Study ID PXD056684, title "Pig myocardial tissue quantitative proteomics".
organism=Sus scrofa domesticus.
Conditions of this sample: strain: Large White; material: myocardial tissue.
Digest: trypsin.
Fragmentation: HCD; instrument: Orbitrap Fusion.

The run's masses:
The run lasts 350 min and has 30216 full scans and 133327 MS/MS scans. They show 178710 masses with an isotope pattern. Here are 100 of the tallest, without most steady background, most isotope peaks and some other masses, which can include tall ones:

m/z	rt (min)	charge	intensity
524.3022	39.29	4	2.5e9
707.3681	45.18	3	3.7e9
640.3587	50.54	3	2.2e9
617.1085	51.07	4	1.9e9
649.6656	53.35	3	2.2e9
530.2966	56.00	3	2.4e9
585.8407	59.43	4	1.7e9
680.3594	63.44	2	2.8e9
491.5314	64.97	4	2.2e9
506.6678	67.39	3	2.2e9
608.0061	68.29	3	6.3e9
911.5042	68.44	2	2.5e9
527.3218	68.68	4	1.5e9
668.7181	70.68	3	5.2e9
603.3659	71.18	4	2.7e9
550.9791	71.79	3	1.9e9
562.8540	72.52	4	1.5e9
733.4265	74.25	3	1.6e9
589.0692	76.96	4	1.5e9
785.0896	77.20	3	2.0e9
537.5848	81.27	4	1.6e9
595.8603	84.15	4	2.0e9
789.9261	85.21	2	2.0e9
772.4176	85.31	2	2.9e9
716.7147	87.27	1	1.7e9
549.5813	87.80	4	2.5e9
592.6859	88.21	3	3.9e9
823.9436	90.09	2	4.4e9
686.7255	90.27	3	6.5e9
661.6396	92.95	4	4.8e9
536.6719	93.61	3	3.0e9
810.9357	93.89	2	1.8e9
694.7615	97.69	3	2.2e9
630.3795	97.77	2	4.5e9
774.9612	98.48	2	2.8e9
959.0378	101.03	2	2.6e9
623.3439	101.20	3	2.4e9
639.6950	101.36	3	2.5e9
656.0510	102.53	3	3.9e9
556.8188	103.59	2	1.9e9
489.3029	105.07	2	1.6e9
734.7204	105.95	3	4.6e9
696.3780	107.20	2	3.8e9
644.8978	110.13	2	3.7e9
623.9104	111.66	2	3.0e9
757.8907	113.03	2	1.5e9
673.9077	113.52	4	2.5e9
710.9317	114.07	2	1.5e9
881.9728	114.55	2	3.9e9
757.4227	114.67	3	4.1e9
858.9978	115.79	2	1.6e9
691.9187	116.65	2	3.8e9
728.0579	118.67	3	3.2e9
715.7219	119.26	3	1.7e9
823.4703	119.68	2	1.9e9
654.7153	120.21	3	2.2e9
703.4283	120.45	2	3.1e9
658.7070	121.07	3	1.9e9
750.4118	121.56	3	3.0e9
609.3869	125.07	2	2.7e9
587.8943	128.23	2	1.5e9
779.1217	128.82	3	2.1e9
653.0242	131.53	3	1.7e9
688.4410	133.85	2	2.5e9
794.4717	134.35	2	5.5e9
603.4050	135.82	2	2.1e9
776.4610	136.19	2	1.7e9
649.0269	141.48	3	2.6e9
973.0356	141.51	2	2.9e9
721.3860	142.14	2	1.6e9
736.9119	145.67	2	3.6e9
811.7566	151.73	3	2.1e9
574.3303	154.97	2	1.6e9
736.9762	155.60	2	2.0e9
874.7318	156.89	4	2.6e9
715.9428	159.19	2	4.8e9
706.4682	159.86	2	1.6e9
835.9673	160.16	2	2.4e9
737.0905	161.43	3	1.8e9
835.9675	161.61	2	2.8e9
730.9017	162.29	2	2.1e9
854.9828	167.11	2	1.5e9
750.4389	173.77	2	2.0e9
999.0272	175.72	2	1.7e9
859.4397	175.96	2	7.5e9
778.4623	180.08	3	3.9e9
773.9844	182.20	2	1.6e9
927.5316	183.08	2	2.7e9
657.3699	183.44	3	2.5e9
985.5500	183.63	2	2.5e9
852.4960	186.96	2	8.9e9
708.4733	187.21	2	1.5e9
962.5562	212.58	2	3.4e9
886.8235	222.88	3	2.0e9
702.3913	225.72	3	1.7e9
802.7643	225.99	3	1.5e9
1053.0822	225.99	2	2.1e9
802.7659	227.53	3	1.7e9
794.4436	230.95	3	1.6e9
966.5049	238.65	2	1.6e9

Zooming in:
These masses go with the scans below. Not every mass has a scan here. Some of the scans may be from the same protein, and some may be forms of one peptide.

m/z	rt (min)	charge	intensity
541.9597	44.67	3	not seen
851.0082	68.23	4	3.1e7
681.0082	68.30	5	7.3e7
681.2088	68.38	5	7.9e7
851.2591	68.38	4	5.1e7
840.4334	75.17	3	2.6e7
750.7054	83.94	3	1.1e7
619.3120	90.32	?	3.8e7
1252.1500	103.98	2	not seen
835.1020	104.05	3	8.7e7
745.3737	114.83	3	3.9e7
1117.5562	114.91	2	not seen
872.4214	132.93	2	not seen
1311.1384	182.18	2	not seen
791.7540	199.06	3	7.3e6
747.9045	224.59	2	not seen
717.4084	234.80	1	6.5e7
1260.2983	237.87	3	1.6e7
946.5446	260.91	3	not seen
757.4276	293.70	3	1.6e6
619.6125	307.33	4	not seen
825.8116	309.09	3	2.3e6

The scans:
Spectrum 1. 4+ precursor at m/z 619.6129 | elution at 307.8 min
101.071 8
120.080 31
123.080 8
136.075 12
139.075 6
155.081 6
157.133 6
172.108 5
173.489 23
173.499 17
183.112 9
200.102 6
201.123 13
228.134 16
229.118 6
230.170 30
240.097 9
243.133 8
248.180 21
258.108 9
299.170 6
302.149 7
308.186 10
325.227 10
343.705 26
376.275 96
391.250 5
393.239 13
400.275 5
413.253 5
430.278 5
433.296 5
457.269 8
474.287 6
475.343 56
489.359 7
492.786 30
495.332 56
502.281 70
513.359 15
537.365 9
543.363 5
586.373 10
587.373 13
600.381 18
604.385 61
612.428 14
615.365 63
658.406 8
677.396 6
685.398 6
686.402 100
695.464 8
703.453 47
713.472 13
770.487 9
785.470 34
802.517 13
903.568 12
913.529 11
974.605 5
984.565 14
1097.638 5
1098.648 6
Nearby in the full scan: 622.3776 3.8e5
Candidate: [+229.1629]-SGQLAVQALEQFATVVEVK[+229.1629]
Assignment confidence: 99%
Source protein: Very long-chain specific acyl-CoA dehydrogenase, mitochondrial (ACADVL, A0A0B8RTA8)
Identified fragments: 686.402 = b5, 376.275 = y1, 502.281 = b3, 615.365 = b4, 604.385 = y3, 475.343 = y2, 703.453 = y4, 785.470 = b6, 120.080 = Imm-F, 230.170 = intact tag, 228.134 = int VQ, 984.565 = b8, 587.373 = a4, 802.517 = y5, 201.123 = int TV, 903.568 = y6, 913.529 = b7, 586.373 = y3-18, 240.097 = int EQ-18, 183.112 = int TV-18, 258.108 = int EQ, 658.406 = a5, 243.133 = int LE, 101.071 = Imm-Q, 229.118 = int VE, 474.287 = a3, 299.170 = int GQL, 200.102 = int QA, 974.605 = y7, 172.108 = int QA-28

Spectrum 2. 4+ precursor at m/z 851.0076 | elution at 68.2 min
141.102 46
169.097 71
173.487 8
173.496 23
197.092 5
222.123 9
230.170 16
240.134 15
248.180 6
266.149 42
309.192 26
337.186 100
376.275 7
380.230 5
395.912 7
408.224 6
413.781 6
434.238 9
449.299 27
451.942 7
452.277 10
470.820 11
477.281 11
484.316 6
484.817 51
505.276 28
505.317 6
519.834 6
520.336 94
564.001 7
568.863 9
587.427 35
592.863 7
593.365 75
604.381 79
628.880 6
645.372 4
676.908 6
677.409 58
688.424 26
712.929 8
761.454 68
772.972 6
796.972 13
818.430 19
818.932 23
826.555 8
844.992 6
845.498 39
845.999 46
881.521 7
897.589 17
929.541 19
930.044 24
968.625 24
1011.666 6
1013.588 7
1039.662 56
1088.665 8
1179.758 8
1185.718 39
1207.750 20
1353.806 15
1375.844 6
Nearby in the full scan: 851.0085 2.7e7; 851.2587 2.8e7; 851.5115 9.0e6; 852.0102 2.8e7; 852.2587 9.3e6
Candidate: [+229.1629]-K[+229.1629]PAAAAAPAPAPAPAPAPAPAPPK[+229.1629]EEK[+229.1629]
Assignment confidence: 99%
Source protein: Myosin light chain 1/3, skeletal muscle isoform (A0A8D0QDI6)
Identified fragments: 337.186 = int APAP, 520.336 = b7^2, 604.381 = b9^2, 593.365 = y6^2, 169.097 = int PA, 761.454 = y10^2, 677.409 = y8^2, 1039.662 = b7, 484.817 = b6^2, 845.999 = y12^2 isotope, 141.102 = int PA-28, 266.149 = int PAP, 845.498 = y12^2, 1185.718 = y6, 587.427 = b1, 505.276 = int PAPAPA, 449.299 = b5^2, 688.424 = b11^2, 930.044 = y14^2 isotope, 968.625 = b6, 1207.750 = b9, 929.541 = y14^2, 897.589 = b5, 230.170 = intact tag, 240.134 = int PAA, 1353.806 = y8, 796.972 = y11^2, 452.277 = y8^3 isotope, 568.863 = b8^2, 434.238 = int PAPAP, 1179.758 = a9, 826.555 = b4, 712.929 = y9^2, 1088.665 = y5, 451.942 = y8^3, 376.275 = y1, 1013.588 = y16^2, 395.912 = y6^3, 564.001 = y12^3, 505.317 = y2, 413.781 = b4^2, 1375.844 = b11, 628.880 = y7^2, 1011.666 = a7

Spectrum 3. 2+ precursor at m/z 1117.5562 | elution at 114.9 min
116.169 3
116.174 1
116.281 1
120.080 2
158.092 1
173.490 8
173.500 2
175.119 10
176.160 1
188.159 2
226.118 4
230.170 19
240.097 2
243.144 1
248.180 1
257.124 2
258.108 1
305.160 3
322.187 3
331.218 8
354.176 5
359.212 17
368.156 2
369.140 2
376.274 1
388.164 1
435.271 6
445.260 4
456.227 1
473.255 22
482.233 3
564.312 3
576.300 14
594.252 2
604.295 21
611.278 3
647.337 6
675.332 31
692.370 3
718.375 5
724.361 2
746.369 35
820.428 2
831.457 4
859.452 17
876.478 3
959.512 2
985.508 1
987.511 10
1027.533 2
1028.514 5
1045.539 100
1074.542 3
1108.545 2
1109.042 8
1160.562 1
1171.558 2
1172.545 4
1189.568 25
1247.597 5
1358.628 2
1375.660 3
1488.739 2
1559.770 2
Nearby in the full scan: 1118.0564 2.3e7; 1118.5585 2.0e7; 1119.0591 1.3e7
Candidate: [+229.1629]-ENMAALQSDPQQQELFR
Assignment confidence: 99%
Source protein: Very long-chain specific acyl-CoA dehydrogenase, mitochondrial (ACADVL, A0A0B8RTA8)
Identified fragments: 1045.539 = y8, 746.369 = b5, 675.332 = b4, 1189.568 = b9, 473.255 = b2, 604.295 = b3, 230.170 = intact tag, 859.452 = b6, 359.212 = b1, 576.300 = a3, 175.119 = y1, 987.511 = b7, 1109.042 = p-17^2, 331.218 = a1, 647.337 = a4, 435.271 = y3, 1028.514 = y8-17, 354.176 = int PQQ, 1247.597 = y10, 718.375 = a5, 226.118 = int PQ, 1172.545 = b9-17, 445.260 = a2, 831.457 = a6, 611.278 = int PQQQE, 482.233 = int PQQQ, 692.370 = y5, 1375.660 = y11, 1074.542 = b8, 305.160 = y2-17, 322.187 = y2, 564.312 = y4, 820.428 = y6, 724.361 = int PQQQEL, 1108.545 = p-18^2, 257.124 = int QQ, 1488.739 = y12, 240.097 = int QE-18, 1559.770 = y13, 120.080 = Imm-F, 959.512 = a7, 1171.558 = b9-18, 1027.533 = y8-18, 1358.628 = y11-17, 258.108 = int QE, 1160.562 = y9, 456.227 = b2-17, 158.092 = y1-17, 388.164 = int NMAA

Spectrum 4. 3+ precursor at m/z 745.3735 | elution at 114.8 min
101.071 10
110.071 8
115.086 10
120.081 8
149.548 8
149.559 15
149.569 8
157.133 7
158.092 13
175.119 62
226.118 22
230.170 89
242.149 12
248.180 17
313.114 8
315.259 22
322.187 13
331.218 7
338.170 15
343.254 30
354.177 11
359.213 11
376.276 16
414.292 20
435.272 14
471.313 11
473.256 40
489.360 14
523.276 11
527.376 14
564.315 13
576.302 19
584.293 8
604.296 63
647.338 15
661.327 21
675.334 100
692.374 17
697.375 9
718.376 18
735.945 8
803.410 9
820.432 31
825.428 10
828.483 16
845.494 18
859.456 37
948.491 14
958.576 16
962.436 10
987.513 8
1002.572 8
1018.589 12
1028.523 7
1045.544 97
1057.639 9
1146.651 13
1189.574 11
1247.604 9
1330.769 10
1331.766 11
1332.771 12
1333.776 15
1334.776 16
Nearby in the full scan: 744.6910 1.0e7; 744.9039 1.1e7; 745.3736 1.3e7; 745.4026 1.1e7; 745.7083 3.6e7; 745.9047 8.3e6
The same neutral mass as scan 3, in a different charge state and at about the same time. Recurring here: scan 3's y1, y2, y3, y4, y5, y6, y8 and y10.
Candidate: [+229.1629]-ENMAALQSDPQQQELFR
Assignment confidence: 99%
Source protein: Very long-chain specific acyl-CoA dehydrogenase, mitochondrial (ACADVL, A0A0B8RTA8)
Identified fragments: 675.334 = b4, 1045.544 = y8, 230.170 = intact tag, 604.296 = b3, 175.119 = y1, 473.256 = b2, 859.456 = b6, 820.432 = y6, 226.118 = int PQ, 576.302 = a3, 692.374 = y5, 647.338 = a4, 948.491 = y7, 435.272 = y3, 322.187 = y2, 564.315 = y4, 158.092 = y1-17, 242.149 = int LQ, 1189.574 = b9, 359.213 = b1, 354.177 = int PQQ, 523.276 = y8^2, 101.071 = Imm-Q, 803.410 = y6-17, 1247.604 = y10, 987.513 = b7, 120.081 = Imm-F, 331.218 = a1, 1028.523 = y8-17
Another precursor seems to contribute: [+229.1629]-LQTSSVLVSGLR (2+), giving 471.313 = b2, 845.494 = b6, 958.576 = b7, 1018.589 = y10, 1146.651 = y11

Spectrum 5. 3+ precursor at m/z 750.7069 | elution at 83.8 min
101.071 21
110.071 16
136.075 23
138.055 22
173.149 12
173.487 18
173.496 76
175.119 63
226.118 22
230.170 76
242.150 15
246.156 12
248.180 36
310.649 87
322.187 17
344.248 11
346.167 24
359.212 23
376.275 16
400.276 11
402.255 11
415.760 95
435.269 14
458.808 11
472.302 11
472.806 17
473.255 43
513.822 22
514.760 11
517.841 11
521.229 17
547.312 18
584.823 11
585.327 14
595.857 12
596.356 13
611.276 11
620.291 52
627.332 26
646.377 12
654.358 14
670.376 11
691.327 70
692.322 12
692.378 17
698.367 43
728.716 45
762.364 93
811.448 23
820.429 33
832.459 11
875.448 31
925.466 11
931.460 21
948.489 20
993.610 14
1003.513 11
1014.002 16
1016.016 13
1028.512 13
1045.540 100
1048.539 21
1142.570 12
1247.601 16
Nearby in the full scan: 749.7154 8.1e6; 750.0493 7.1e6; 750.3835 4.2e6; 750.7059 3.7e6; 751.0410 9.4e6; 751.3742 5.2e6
Compared with scan 4, the neutral mass is about 16.00 Da heavier. Shared peaks include scan 4's y1, y2, y3, y5, y6, y7, y8 and y10. Moved by the same mass: that scan's b3 to 620.291, b4 to 691.327, b6 to 875.448, b7 to 1003.513.
Candidate: [+229.1629]-ENM[+15.9949]AALQSDPQQQELFR
Assignment confidence: 99%
Source protein: Very long-chain specific acyl-CoA dehydrogenase, mitochondrial (ACADVL, A0A0B8RTA8)
Identified fragments: 1045.540 = y8, 762.364 = b5, 230.170 = intact tag, 691.327 = b4, 175.119 = y1, 620.291 = b3, 473.255 = b2, 698.367 = b5-64, 820.429 = y6, 875.448 = b6, 627.332 = b4-64, 359.212 = b1, 811.448 = b6-64, 931.460 = y7-17, 101.071 = Imm-Q, 948.489 = y7, 322.187 = y2, 692.378 = y5, 1247.601 = y10, 435.269 = y3, 1028.512 = y8-17, 611.276 = int PQQQE, 514.760 = y8-17^2, 1003.513 = b7

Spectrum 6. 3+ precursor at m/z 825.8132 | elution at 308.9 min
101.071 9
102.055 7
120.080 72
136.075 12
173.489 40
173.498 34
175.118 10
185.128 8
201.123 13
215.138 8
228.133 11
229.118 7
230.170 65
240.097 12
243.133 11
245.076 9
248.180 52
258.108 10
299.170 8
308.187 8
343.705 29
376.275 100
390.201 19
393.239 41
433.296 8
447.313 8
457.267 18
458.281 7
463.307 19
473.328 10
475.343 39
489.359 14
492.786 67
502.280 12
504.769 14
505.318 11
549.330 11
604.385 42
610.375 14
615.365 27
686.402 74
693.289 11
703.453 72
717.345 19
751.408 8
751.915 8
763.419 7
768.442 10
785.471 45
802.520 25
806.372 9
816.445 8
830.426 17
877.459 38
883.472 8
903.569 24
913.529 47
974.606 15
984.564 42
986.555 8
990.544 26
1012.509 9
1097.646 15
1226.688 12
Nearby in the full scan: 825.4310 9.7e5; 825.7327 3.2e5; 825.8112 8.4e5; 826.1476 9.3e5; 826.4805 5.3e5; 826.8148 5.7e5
The same neutral mass as scan 1, at another charge. Recurring here: scan 1's b8, y1, y2, y3, y4, y5, y6 and y7.
Candidate: [+229.1629]-SGQLAVQALEQFATVVEVK[+229.1629]
Assignment confidence: 99%
Source protein: Very long-chain specific acyl-CoA dehydrogenase, mitochondrial (ACADVL, A0A0B8RTA8)
Identified fragments: 376.275 = y1, 686.402 = b5, 703.453 = y4, 120.080 = Imm-F, 230.170 = intact tag, 913.529 = b7, 785.471 = b6, 604.385 = y3, 984.564 = b8, 475.343 = y2, 615.365 = b4, 802.520 = y5, 903.569 = y6, 974.606 = y7, 1097.646 = b9, 201.123 = int TV, 240.097 = int EQ-18, 502.280 = b3, 1226.688 = b10, 243.133 = int LE, 228.133 = int VQ, 768.442 = b6-17, 258.108 = int EQ, 101.071 = Imm-Q, 299.170 = int GQL, 215.138 = int LE-28, 185.128 = int LA, 102.055 = Imm-E, 229.118 = int VE

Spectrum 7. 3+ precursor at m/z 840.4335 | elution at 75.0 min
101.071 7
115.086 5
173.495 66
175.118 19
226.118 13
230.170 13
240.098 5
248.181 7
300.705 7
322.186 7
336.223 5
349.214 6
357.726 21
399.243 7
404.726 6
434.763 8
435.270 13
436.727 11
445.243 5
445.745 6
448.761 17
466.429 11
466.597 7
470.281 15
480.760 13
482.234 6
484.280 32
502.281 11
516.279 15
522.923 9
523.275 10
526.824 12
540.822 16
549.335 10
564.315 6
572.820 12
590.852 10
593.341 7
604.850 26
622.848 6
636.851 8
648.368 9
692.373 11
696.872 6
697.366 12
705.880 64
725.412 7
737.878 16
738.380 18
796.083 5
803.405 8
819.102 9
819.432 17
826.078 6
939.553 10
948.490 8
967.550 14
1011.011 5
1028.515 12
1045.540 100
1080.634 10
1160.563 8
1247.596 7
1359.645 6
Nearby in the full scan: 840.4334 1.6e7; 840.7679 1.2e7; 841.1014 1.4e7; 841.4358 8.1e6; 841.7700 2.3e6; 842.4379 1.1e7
Compared with scan 5, this peptide measures about 269.18 Da heavier. The peaks in common include that scan's y1, y2, y3, y5, y7, y8 and y10.
Candidate: [+229.1629]-IRENM[+15.9949]AALQSDPQQQELFR
Assignment confidence: 99%
Source protein: Very long-chain specific acyl-CoA dehydrogenase, mitochondrial (ACADVL, A0A0B8RTA8)
Identified fragments: 1045.540 = y8, 175.118 = y1, 738.380 = b11^2 isotope, 819.432 = p-64^3 isotope, 737.878 = b11^2, 516.279 = b7^2, 967.550 = b7-64, 480.760 = b6^2, 435.270 = y3, 230.170 = intact tag, 572.820 = b8^2, 1028.515 = y8-17, 692.373 = y5, 436.727 = b5-17^2, 1080.634 = b8-64, 523.275 = y8^2, 819.102 = p-64^3, 636.851 = b9^2, 1160.563 = y9, 803.405 = y6-17, 948.490 = y7, 1247.596 = y10, 725.412 = b4-17, 322.186 = y2, 101.071 = Imm-Q, 482.234 = int PQQQ, 564.315 = y4, 445.243 = b5^2

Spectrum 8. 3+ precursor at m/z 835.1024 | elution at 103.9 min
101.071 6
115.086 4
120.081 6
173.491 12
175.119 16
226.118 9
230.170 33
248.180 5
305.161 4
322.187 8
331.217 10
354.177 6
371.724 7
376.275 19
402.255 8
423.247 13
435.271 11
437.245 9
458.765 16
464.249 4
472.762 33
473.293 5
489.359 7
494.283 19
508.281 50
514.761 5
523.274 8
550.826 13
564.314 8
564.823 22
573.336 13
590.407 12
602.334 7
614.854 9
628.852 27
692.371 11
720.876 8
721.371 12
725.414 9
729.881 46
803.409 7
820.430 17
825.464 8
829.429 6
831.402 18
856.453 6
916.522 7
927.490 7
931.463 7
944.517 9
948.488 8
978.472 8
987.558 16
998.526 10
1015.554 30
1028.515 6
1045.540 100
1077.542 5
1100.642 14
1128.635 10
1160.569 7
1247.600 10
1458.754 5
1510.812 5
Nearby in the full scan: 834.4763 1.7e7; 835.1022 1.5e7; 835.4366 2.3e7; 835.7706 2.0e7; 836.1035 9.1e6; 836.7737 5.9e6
Against scan 7, the neutral mass is about 15.99 Da lighter. The peaks in common include scan 7's y3, y4, y5, y7, y8, y8^2, y9 and y10. Shifted by that mass, divided by the ion's charge: scan 7's b5^2 to 437.245, b6^2 to 472.762, b7^2 to 508.281, b8^2 to 564.823, b9^2 to 628.852.
Candidate: [+229.1629]-IRENMAALQSDPQQQELFR
Assignment confidence: 99%
Source protein: Very long-chain specific acyl-CoA dehydrogenase, mitochondrial (ACADVL, A0A0B8RTA8)
Identified fragments: 1045.540 = y8, 508.281 = b7^2, 729.881 = b11^2, 230.170 = intact tag, 472.762 = b6^2, 1015.554 = b7, 628.852 = b9^2, 564.823 = b8^2, 820.430 = y6, 987.558 = a7, 175.119 = y1, 1100.642 = a8, 721.371 = b11-17^2, 435.271 = y3, 692.371 = y5, 1247.600 = y10, 1128.635 = b8, 998.526 = b7-17, 226.118 = int PQ, 437.245 = b5^2, 725.414 = b4-17, 944.517 = b6, 948.488 = y7, 720.876 = b11-18^2, 523.274 = y8^2, 564.314 = y4, 322.187 = y2, 916.522 = a6, 927.490 = b6-17, 931.463 = y7-17, 371.724 = b4^2, 1160.569 = y9, 803.409 = y6-17, 1028.515 = y8-17, 354.177 = int PQQ, 856.453 = b5-17, 120.081 = Imm-F, 101.071 = Imm-Q, 829.429 = p-17^3, 1458.754 = b11, 514.761 = y8-17^2, 464.249 = b6-17^2, 305.161 = y2-17
Another precursor seems to contribute: [+229.1629]-TAAENDFVTLK[+229.1629] (2+), giving 376.275 = y1, 402.255 = b2, 473.293 = b3, 489.359 = y2, 590.407 = y3, 602.334 = b4, 831.402 = b6, 978.472 = b7, 1077.542 = b8

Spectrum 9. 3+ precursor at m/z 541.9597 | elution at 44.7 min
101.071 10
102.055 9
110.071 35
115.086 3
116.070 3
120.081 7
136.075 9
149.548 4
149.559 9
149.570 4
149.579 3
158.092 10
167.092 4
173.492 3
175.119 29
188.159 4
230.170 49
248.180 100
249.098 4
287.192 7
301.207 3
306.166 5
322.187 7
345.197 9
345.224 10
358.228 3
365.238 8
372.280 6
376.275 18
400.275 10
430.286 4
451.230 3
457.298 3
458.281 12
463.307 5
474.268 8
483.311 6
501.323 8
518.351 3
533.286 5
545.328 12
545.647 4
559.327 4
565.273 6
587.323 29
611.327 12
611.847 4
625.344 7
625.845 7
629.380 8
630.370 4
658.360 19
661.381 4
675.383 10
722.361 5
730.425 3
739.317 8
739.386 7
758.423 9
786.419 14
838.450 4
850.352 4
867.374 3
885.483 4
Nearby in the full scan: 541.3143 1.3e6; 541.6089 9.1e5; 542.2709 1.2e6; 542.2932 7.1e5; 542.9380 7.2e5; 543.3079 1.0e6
Candidate: [+229.1629]-DIEAQVQHEGLR
Assignment confidence: 99%
Source protein: GDH/6PGL endoplasmic bifunctional protein (A0A8D1M2Y9)
Identified fragments: 230.170 = intact tag, 110.071 = Imm-H, 175.119 = y1, 587.323 = b3, 658.360 = b4, 786.419 = b5, 458.281 = b2, 611.327 = y5, 158.092 = y1-17, 101.071 = Imm-Q, 345.224 = y3, 102.055 = Imm-E, 758.423 = a5, 345.197 = b1, 474.268 = y4, 739.386 = y6, 722.361 = y6-17, 306.166 = y5^2, 838.450 = y7, 630.370 = a4, 559.327 = a3, 430.286 = a2, 885.483 = b6

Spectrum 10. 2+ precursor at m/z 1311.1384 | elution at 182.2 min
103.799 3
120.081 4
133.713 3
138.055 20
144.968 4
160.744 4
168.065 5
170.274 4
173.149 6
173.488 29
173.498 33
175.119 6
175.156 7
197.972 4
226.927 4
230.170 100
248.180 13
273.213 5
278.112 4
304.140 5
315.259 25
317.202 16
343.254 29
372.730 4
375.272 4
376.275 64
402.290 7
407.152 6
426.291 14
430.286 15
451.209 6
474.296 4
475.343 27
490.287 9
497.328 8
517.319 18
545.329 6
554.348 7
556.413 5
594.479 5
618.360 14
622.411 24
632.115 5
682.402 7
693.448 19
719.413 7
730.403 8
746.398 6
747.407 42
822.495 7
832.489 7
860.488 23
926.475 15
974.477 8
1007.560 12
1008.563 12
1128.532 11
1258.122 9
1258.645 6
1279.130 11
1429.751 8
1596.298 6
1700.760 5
Candidate: no reliable match

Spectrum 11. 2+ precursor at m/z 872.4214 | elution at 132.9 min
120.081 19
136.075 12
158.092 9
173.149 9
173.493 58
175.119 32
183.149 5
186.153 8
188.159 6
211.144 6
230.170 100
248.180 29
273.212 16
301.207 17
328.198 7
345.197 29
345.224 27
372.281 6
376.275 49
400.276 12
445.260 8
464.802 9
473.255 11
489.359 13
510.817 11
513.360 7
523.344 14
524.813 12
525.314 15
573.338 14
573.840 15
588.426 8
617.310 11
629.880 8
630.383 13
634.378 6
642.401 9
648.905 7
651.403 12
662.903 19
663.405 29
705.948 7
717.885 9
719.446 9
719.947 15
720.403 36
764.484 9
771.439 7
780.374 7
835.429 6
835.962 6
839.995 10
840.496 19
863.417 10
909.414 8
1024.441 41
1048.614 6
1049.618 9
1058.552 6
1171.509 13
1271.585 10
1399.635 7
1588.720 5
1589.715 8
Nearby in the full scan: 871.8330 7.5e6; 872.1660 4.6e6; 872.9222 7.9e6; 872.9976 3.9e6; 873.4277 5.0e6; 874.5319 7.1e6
Candidate: [+229.1629]-DQGSYEDFVEGLR
Assignment confidence: 99%
Source protein: Myosin light chain 1/3, skeletal muscle isoform (A0A8D0QDI6)
Identified fragments: 230.170 = intact tag, 1024.441 = b7, 720.403 = y6, 175.119 = y1, 345.197 = b1, 345.224 = y3, 120.081 = Imm-F, 573.338 = y5, 1171.509 = b8, 136.075 = Imm-Y, 473.255 = b2, 617.310 = b4, 863.417 = p-18^2, 1271.585 = y11, 158.092 = y1-17, 909.414 = b6, 445.260 = a2, 328.198 = y3-17, 780.374 = b5, 835.429 = y7

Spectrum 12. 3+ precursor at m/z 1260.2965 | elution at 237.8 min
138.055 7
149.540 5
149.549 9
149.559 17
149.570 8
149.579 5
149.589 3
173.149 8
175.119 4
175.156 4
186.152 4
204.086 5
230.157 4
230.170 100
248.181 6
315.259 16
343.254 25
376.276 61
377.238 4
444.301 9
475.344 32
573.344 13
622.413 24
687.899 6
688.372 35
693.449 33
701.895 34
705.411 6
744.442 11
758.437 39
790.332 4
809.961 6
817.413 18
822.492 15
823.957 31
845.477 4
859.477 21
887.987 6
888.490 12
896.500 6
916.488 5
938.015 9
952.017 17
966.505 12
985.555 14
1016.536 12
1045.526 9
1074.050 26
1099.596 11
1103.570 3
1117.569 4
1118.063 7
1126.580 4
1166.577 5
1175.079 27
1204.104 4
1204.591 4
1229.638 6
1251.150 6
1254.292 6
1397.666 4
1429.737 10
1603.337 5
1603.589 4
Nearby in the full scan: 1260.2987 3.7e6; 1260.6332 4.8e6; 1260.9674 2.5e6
Candidate: [+229.1629]-MK[+229.1629]EEEVEALMAGQEDSNGC[+57.0215]INYEAFVK[+229.1629]
Assignment confidence: 90%
Source protein: Myosin light chain 1/3, skeletal muscle isoform (A0A8D0QDI6)
Identified fragments: 230.170 = intact tag, 376.276 = y1, 693.449 = y4, 475.344 = y2, 622.413 = y3, 822.492 = y5, 985.555 = y6, 1099.596 = y7, 1429.737 = y10, 1254.292 = p-18^3, 1397.666 = b21^2

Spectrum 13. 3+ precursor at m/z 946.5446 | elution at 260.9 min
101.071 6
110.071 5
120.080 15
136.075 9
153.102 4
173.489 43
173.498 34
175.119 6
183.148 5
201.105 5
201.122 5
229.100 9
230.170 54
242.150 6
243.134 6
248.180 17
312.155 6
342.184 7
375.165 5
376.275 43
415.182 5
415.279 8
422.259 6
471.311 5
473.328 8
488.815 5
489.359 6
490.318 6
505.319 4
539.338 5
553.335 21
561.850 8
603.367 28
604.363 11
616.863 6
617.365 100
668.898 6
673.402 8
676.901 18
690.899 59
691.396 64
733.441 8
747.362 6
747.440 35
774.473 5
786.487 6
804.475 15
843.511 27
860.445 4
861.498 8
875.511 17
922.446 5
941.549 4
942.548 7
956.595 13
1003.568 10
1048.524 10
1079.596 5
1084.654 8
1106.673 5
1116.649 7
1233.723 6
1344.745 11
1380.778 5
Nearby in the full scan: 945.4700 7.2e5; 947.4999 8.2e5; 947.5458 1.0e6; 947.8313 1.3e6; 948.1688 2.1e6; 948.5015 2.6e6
Candidate: [+229.1629]-K[+229.1629]IEFEQFLPMLQAISNNK[+229.1629]
Assignment confidence: 99%
Source protein: Myosin light chain 1/3, skeletal muscle isoform (A0A8D0QDI6)
Identified fragments: 617.365 = b6^2, 691.396 = y4, 690.899 = b7^2, 230.170 = intact tag, 376.275 = y1, 747.440 = b8^2, 553.335 = b5^2, 875.511 = y6, 804.475 = y5, 120.080 = Imm-F, 1344.745 = y10, 604.363 = y3, 1003.568 = y7, 229.100 = int PM, 415.279 = b3^2, 342.184 = int LPM, 1116.649 = y8, 101.071 = Imm-Q, 490.318 = y2, 242.150 = int LQ, 1233.723 = b6, 243.134 = int IE, 488.815 = b4^2, 201.122 = int IS, 1380.778 = b7, 201.105 = int PM-28

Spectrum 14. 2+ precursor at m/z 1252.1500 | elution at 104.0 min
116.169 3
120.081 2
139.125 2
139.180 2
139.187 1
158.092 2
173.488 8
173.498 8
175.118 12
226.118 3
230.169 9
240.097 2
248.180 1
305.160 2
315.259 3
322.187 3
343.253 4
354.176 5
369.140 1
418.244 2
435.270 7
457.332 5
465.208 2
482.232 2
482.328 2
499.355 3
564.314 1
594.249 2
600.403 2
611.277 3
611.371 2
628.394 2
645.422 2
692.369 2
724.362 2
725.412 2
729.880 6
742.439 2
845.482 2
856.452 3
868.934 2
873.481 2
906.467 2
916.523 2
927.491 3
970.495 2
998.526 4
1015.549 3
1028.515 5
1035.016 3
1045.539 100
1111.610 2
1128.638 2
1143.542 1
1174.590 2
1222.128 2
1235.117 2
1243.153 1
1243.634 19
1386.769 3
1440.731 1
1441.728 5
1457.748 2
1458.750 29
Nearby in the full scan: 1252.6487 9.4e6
The same neutral mass as scan 8, in a different charge state and at about the same time. Recurring here: that scan's b11, b11^2, y1, y2, y3, y4, y5 and y8.
Candidate: [+229.1629]-IRENMAALQSDPQQQELFR
Assignment confidence: 99%
Source protein: Very long-chain specific acyl-CoA dehydrogenase, mitochondrial (ACADVL, A0A0B8RTA8)
Identified fragments: 1045.539 = y8, 1458.750 = b11, 1243.634 = p-17^2, 175.118 = y1, 230.169 = intact tag, 435.270 = y3, 729.880 = b11^2, 1028.515 = y8-17, 1441.728 = b11-17, 354.176 = int PQQ, 998.526 = b7-17, 343.253 = b1, 499.355 = b2, 927.491 = b6-17, 1035.016 = b16^2, 226.118 = int PQ, 611.277 = int PQQQE, 322.187 = y2, 856.452 = b5-17, 1015.549 = b7, 315.259 = a1, 305.160 = y2-17, 970.495 = b15^2, 628.394 = b3, 725.412 = b4-17, 611.371 = b3-17, 482.232 = int PQQQ, 742.439 = b4, 692.369 = y5, 600.403 = a3, 906.467 = b14^2, 724.362 = int PQQQEL, 482.328 = b2-17, 1111.610 = b8-17, 845.482 = a5, 158.092 = y1-17, 873.481 = b5, 1128.638 = b8, 418.244 = y3-17, 120.081 = Imm-F, 564.314 = y4, 1243.153 = p-18^2, 1143.542 = y9-17, 1440.731 = b11-18

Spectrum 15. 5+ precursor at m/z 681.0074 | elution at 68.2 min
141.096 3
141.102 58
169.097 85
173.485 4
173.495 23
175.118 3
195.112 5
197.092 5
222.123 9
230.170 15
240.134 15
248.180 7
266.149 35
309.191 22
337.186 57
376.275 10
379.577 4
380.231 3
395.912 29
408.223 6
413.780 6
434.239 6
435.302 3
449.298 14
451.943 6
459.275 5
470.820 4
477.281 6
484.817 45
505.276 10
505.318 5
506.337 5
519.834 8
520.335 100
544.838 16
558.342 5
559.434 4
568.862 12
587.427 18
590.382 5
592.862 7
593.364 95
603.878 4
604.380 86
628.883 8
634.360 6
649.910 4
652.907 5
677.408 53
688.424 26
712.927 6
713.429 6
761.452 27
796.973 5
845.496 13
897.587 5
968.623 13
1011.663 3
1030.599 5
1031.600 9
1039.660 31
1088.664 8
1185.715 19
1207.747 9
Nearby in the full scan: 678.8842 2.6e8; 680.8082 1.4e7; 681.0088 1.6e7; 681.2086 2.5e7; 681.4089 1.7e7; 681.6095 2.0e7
The same neutral mass as scan 2, at another charge and at about the same time. Recurring here: that scan's y6^3, y7^2, y8^2, y8^3, y9^2, y10^2, y11^2 and y12^2.
Candidate: [+229.1629]-K[+229.1629]PAAAAAPAPAPAPAPAPAPAPPK[+229.1629]EEK[+229.1629]
Assignment confidence: 99%
Source protein: Myosin light chain 1/3, skeletal muscle isoform (A0A8D0QDI6)
Identified fragments: 520.335 = b7^2, 593.364 = y6^2, 604.380 = b9^2, 169.097 = int PA, 141.102 = int PA-28, 337.186 = int APAP, 677.408 = y8^2, 484.817 = b6^2, 266.149 = int PAP, 1039.660 = b7, 395.912 = y6^3, 761.452 = y10^2, 688.424 = b11^2, 1185.715 = y6, 587.427 = b1, 544.838 = y5^2, 240.134 = int PAA, 230.170 = intact tag, 449.298 = b5^2, 968.623 = b6, 845.496 = y12^2, 568.862 = b8^2, 376.275 = y1, 505.276 = int PAPAPA, 1207.747 = b9, 628.883 = y7^2, 1088.664 = y5, 413.780 = b4^2, 713.429 = y9^2 isotope, 712.927 = y9^2, 434.239 = int PAPAP, 451.943 = y8^3, 634.360 = y3, 897.587 = b5, 505.318 = y2, 195.112 = int PP, 652.907 = b10^2, 796.973 = y11^2, 559.434 = a1, 1011.663 = a7

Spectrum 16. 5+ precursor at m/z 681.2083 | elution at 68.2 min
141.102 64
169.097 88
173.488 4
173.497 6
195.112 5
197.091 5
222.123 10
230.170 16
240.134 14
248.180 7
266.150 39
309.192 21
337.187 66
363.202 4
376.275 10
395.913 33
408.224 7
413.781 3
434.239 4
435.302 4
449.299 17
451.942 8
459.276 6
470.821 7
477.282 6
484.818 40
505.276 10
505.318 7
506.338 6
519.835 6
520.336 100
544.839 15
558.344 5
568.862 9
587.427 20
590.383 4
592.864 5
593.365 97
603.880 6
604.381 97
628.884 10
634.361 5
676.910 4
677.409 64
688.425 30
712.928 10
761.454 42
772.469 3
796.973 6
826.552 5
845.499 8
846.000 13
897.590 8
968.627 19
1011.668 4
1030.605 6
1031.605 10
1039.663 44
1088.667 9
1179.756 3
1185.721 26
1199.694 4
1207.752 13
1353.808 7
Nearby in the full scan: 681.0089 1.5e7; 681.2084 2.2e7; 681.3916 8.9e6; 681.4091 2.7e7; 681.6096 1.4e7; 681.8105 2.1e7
Candidate: [+229.1629]-K[+229.1629]PAAAAAPAPAPAPAPAPAPAPPK[+229.1629]EEK[+229.1629] at M+1
Assignment confidence: 99%
Source protein: Myosin light chain 1/3, skeletal muscle isoform (A0A8D0QDI6)
Identified fragments: 520.336 = b7^2, 593.365 = y6^2, 604.381 = b9^2, 169.097 = int PA, 337.187 = int APAP, 141.102 = int PA-28, 677.409 = y8^2, 1039.663 = b7, 761.454 = y10^2, 484.818 = b6^2, 266.150 = int PAP, 395.913 = y6^3, 688.425 = b11^2, 1185.721 = y6, 587.427 = b1, 968.627 = b6, 449.299 = b5^2, 230.170 = intact tag, 544.839 = y5^2, 240.134 = int PAA, 1207.752 = b9, 846.000 = y12^2 isotope, 712.928 = y9^2, 505.276 = int PAPAPA, 376.275 = y1, 628.884 = y7^2, 1088.667 = y5, 568.862 = b8^2, 451.942 = y8^3, 845.499 = y12^2, 897.590 = b5, 505.318 = y2, 1353.808 = y8, 796.973 = y11^2, 826.552 = b4, 195.112 = int PP, 634.361 = y3, 1011.668 = a7, 434.239 = int PAPAP, 363.202 = int PAPP, 1179.756 = a9, 413.781 = b4^2, 772.469 = b13^2

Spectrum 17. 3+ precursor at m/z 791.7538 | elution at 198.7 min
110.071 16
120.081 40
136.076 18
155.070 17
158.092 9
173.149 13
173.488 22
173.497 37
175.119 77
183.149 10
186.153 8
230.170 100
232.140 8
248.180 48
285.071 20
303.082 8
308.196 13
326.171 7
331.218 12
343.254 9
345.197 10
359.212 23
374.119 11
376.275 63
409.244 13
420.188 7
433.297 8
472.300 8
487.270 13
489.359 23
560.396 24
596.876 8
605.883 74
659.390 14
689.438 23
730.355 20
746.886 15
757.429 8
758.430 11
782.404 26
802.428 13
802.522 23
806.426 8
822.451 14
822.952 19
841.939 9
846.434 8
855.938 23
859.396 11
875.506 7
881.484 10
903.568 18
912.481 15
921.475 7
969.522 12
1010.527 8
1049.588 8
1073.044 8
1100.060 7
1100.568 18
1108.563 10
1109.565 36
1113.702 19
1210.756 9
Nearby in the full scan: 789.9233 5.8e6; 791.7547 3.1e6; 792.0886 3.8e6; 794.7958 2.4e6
Candidate: [+229.1629]-EQQDEFK[+229.1629]EAFLLFDR
Assignment confidence: 99%
Source protein: Myosin light chain 1/3, skeletal muscle isoform (A0A8D0QDI6)
Identified fragments: 230.170 = intact tag, 175.119 = y1, 120.081 = Imm-F, 782.404 = b9^2, 359.212 = b1, 855.938 = b10^2, 730.355 = b4, 822.952 = y11^2 isotope, 1100.568 = b14^2 isotope, 746.886 = b8^2, 912.481 = b11^2, 822.451 = y11^2, 487.270 = b2, 331.218 = a1, 859.396 = b5, 881.484 = y7, 158.092 = y1-17, 1010.527 = y8, 1100.060 = b14^2, 420.188 = y3-17

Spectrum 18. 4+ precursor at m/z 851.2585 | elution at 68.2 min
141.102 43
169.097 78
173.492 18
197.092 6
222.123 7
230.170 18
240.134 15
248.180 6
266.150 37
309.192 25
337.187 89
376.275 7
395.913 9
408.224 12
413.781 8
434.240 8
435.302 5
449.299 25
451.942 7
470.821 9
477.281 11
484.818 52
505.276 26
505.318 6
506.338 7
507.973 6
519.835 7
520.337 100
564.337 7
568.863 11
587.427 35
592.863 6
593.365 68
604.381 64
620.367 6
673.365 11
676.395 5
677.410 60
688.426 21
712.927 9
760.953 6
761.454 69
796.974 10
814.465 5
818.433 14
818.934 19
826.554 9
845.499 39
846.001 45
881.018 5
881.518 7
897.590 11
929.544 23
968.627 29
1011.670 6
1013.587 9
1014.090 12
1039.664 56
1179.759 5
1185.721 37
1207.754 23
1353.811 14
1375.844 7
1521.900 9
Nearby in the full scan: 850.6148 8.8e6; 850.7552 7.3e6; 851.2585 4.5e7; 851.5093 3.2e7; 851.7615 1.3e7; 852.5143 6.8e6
Candidate: [+229.1629]-K[+229.1629]PAAAAAPAPAPAPAPAPAPAPPK[+229.1629]EEK[+229.1629] at M+1
Assignment confidence: 99%
Source protein: Myosin light chain 1/3, skeletal muscle isoform (A0A8D0QDI6)
Identified fragments: 520.337 = b7^2, 337.187 = int APAP, 169.097 = int PA, 761.454 = y10^2, 593.365 = y6^2, 604.381 = b9^2, 677.410 = y8^2, 1039.664 = b7, 484.818 = b6^2, 846.001 = y12^2 isotope, 141.102 = int PA-28, 845.499 = y12^2, 1185.721 = y6, 266.150 = int PAP, 587.427 = b1, 968.627 = b6, 505.276 = int PAPAPA, 449.299 = b5^2, 1207.754 = b9, 929.544 = y14^2, 688.426 = b11^2, 230.170 = intact tag, 240.134 = int PAA, 1353.811 = y8, 1014.090 = y16^2 isotope, 897.590 = b5, 568.863 = b8^2, 796.974 = y11^2, 712.927 = y9^2, 395.913 = y6^3, 1521.900 = y10, 826.554 = b4, 1013.587 = y16^2, 413.781 = b4^2, 434.240 = int PAPAP, 376.275 = y1, 451.942 = y8^3, 1375.844 = b11, 881.518 = y13^2 isotope, 1011.670 = a7, 505.318 = y2, 507.973 = y10^3, 620.367 = y7-17^2, 881.018 = y13^2, 1179.759 = a9

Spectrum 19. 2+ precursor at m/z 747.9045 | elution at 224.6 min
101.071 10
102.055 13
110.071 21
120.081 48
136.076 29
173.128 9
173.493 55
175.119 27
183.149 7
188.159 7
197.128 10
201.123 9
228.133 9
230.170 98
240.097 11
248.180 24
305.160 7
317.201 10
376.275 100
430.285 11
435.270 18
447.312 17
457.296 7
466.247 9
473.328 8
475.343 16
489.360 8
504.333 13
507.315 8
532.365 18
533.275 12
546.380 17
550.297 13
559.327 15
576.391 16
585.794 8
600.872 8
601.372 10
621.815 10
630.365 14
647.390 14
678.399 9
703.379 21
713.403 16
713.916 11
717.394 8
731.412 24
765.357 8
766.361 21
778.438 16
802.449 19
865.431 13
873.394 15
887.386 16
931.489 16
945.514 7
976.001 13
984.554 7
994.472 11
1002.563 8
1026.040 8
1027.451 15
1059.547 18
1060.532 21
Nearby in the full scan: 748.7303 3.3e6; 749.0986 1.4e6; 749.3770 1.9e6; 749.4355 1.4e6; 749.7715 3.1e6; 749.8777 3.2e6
Candidate: [+229.1629]-SIESALDDLFR
Assignment confidence: 95%
Source protein: Agrin (A0A8D0T2Q1)
Identified fragments: 230.170 = intact tag, 120.081 = Imm-F, 175.119 = y1, 1060.532 = b8, 435.270 = y3, 559.327 = b3, 550.297 = y4, 102.055 = Imm-E, 533.275 = y4-17, 430.285 = b2, 317.201 = b1, 717.394 = b5, 305.160 = y2-17, 945.514 = b7

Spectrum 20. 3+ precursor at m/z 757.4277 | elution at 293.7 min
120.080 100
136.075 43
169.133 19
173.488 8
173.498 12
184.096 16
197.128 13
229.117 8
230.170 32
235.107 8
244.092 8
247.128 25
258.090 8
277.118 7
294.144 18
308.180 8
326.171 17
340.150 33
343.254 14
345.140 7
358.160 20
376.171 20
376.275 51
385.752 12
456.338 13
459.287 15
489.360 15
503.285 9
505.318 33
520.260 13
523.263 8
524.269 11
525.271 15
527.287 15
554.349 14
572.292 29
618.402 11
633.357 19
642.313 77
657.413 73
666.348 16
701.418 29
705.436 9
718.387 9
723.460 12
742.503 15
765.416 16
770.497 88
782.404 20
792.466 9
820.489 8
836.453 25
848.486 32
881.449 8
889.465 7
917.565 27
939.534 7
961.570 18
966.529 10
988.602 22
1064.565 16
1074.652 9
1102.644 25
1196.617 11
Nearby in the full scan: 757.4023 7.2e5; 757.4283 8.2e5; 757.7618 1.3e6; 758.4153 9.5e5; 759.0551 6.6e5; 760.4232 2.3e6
Candidate: [+229.1629]-GPGLFFILPC[+57.0215]TDSFIK[+229.1629]
Assignment confidence: 99%
Source protein: Stomatin (STOM, A0A4X1UP22)
Identified fragments: 120.080 = Imm-F, 376.275 = y1, 848.486 = b6, 230.170 = intact tag, 701.418 = b5, 961.570 = b7, 489.360 = y2, 554.349 = b4, 723.460 = y4, 1196.617 = y8, 1074.652 = b8, 820.489 = a6, 939.534 = y6

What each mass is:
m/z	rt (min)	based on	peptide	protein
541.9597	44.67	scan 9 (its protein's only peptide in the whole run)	[+229.1629]-DIEAQVQHEGLR	GDH/6PGL endoplasmic bifunctional protein (A0A8D1M2Y9) (rests on one peptide)
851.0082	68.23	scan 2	[+229.1629]-K[+229.1629]PAAAAAPAPAPAPAPAPAPAPPK[+229.1629]EEK[+229.1629]	Myosin light chain 1/3, skeletal muscle isoform (A0A8D0QDI6)
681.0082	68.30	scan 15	[+229.1629]-K[+229.1629]PAAAAAPAPAPAPAPAPAPAPPK[+229.1629]EEK[+229.1629]	Myosin light chain 1/3, skeletal muscle isoform (A0A8D0QDI6)
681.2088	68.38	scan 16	[+229.1629]-K[+229.1629]PAAAAAPAPAPAPAPAPAPAPPK[+229.1629]EEK[+229.1629] at M+1	Myosin light chain 1/3, skeletal muscle isoform (A0A8D0QDI6)
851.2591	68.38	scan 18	[+229.1629]-K[+229.1629]PAAAAAPAPAPAPAPAPAPAPPK[+229.1629]EEK[+229.1629] at M+1	Myosin light chain 1/3, skeletal muscle isoform (A0A8D0QDI6)
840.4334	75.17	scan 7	[+229.1629]-IRENM[+15.9949]AALQSDPQQQELFR	ACADVL
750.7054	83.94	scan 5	[+229.1629]-ENM[+15.9949]AALQSDPQQQELFR	ACADVL
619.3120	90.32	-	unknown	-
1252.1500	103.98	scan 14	[+229.1629]-IRENMAALQSDPQQQELFR	ACADVL
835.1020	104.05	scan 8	[+229.1629]-IRENMAALQSDPQQQELFR	ACADVL
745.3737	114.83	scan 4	[+229.1629]-ENMAALQSDPQQQELFR	ACADVL
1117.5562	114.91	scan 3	[+229.1629]-ENMAALQSDPQQQELFR	ACADVL
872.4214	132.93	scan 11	[+229.1629]-DQGSYEDFVEGLR	Myosin light chain 1/3, skeletal muscle isoform (A0A8D0QDI6)
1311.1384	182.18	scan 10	unknown	-
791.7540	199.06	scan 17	[+229.1629]-EQQDEFK[+229.1629]EAFLLFDR	Myosin light chain 1/3, skeletal muscle isoform (A0A8D0QDI6)
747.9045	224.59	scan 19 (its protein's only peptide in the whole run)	[+229.1629]-SIESALDDLFR	Agrin (A0A8D0T2Q1) (rests on one peptide)
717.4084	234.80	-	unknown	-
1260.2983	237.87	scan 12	[+229.1629]-MK[+229.1629]EEEVEALMAGQEDSNGC[+57.0215]INYEAFVK[+229.1629]	Myosin light chain 1/3, skeletal muscle isoform (A0A8D0QDI6)
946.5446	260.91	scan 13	[+229.1629]-K[+229.1629]IEFEQFLPMLQAISNNK[+229.1629]	Myosin light chain 1/3, skeletal muscle isoform (A0A8D0QDI6)
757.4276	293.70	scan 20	[+229.1629]-GPGLFFILPC[+57.0215]TDSFIK[+229.1629]	STOM
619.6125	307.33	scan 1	[+229.1629]-SGQLAVQALEQFATVVEVK[+229.1629]	ACADVL
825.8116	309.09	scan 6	[+229.1629]-SGQLAVQALEQFATVVEVK[+229.1629]	ACADVL

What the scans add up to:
- Scans 1, 3, 4, 5, 6, 7, 8 and 14: 3 peptides of Very long-chain specific acyl-CoA dehydrogenase, mitochondrial (ACADVL, A0A0B8RTA8). These scans cover residues 529-547 and 611-629 of its 652 residues.
- Scans 2, 11, 12, 13, 15, 16, 17 and 18: 5 peptides of Myosin light chain 1/3, skeletal muscle isoform (A0A8D0QDI6). These scans cover residues 9-35, 53-67, 110-140 and 166-192 of its 197 residues.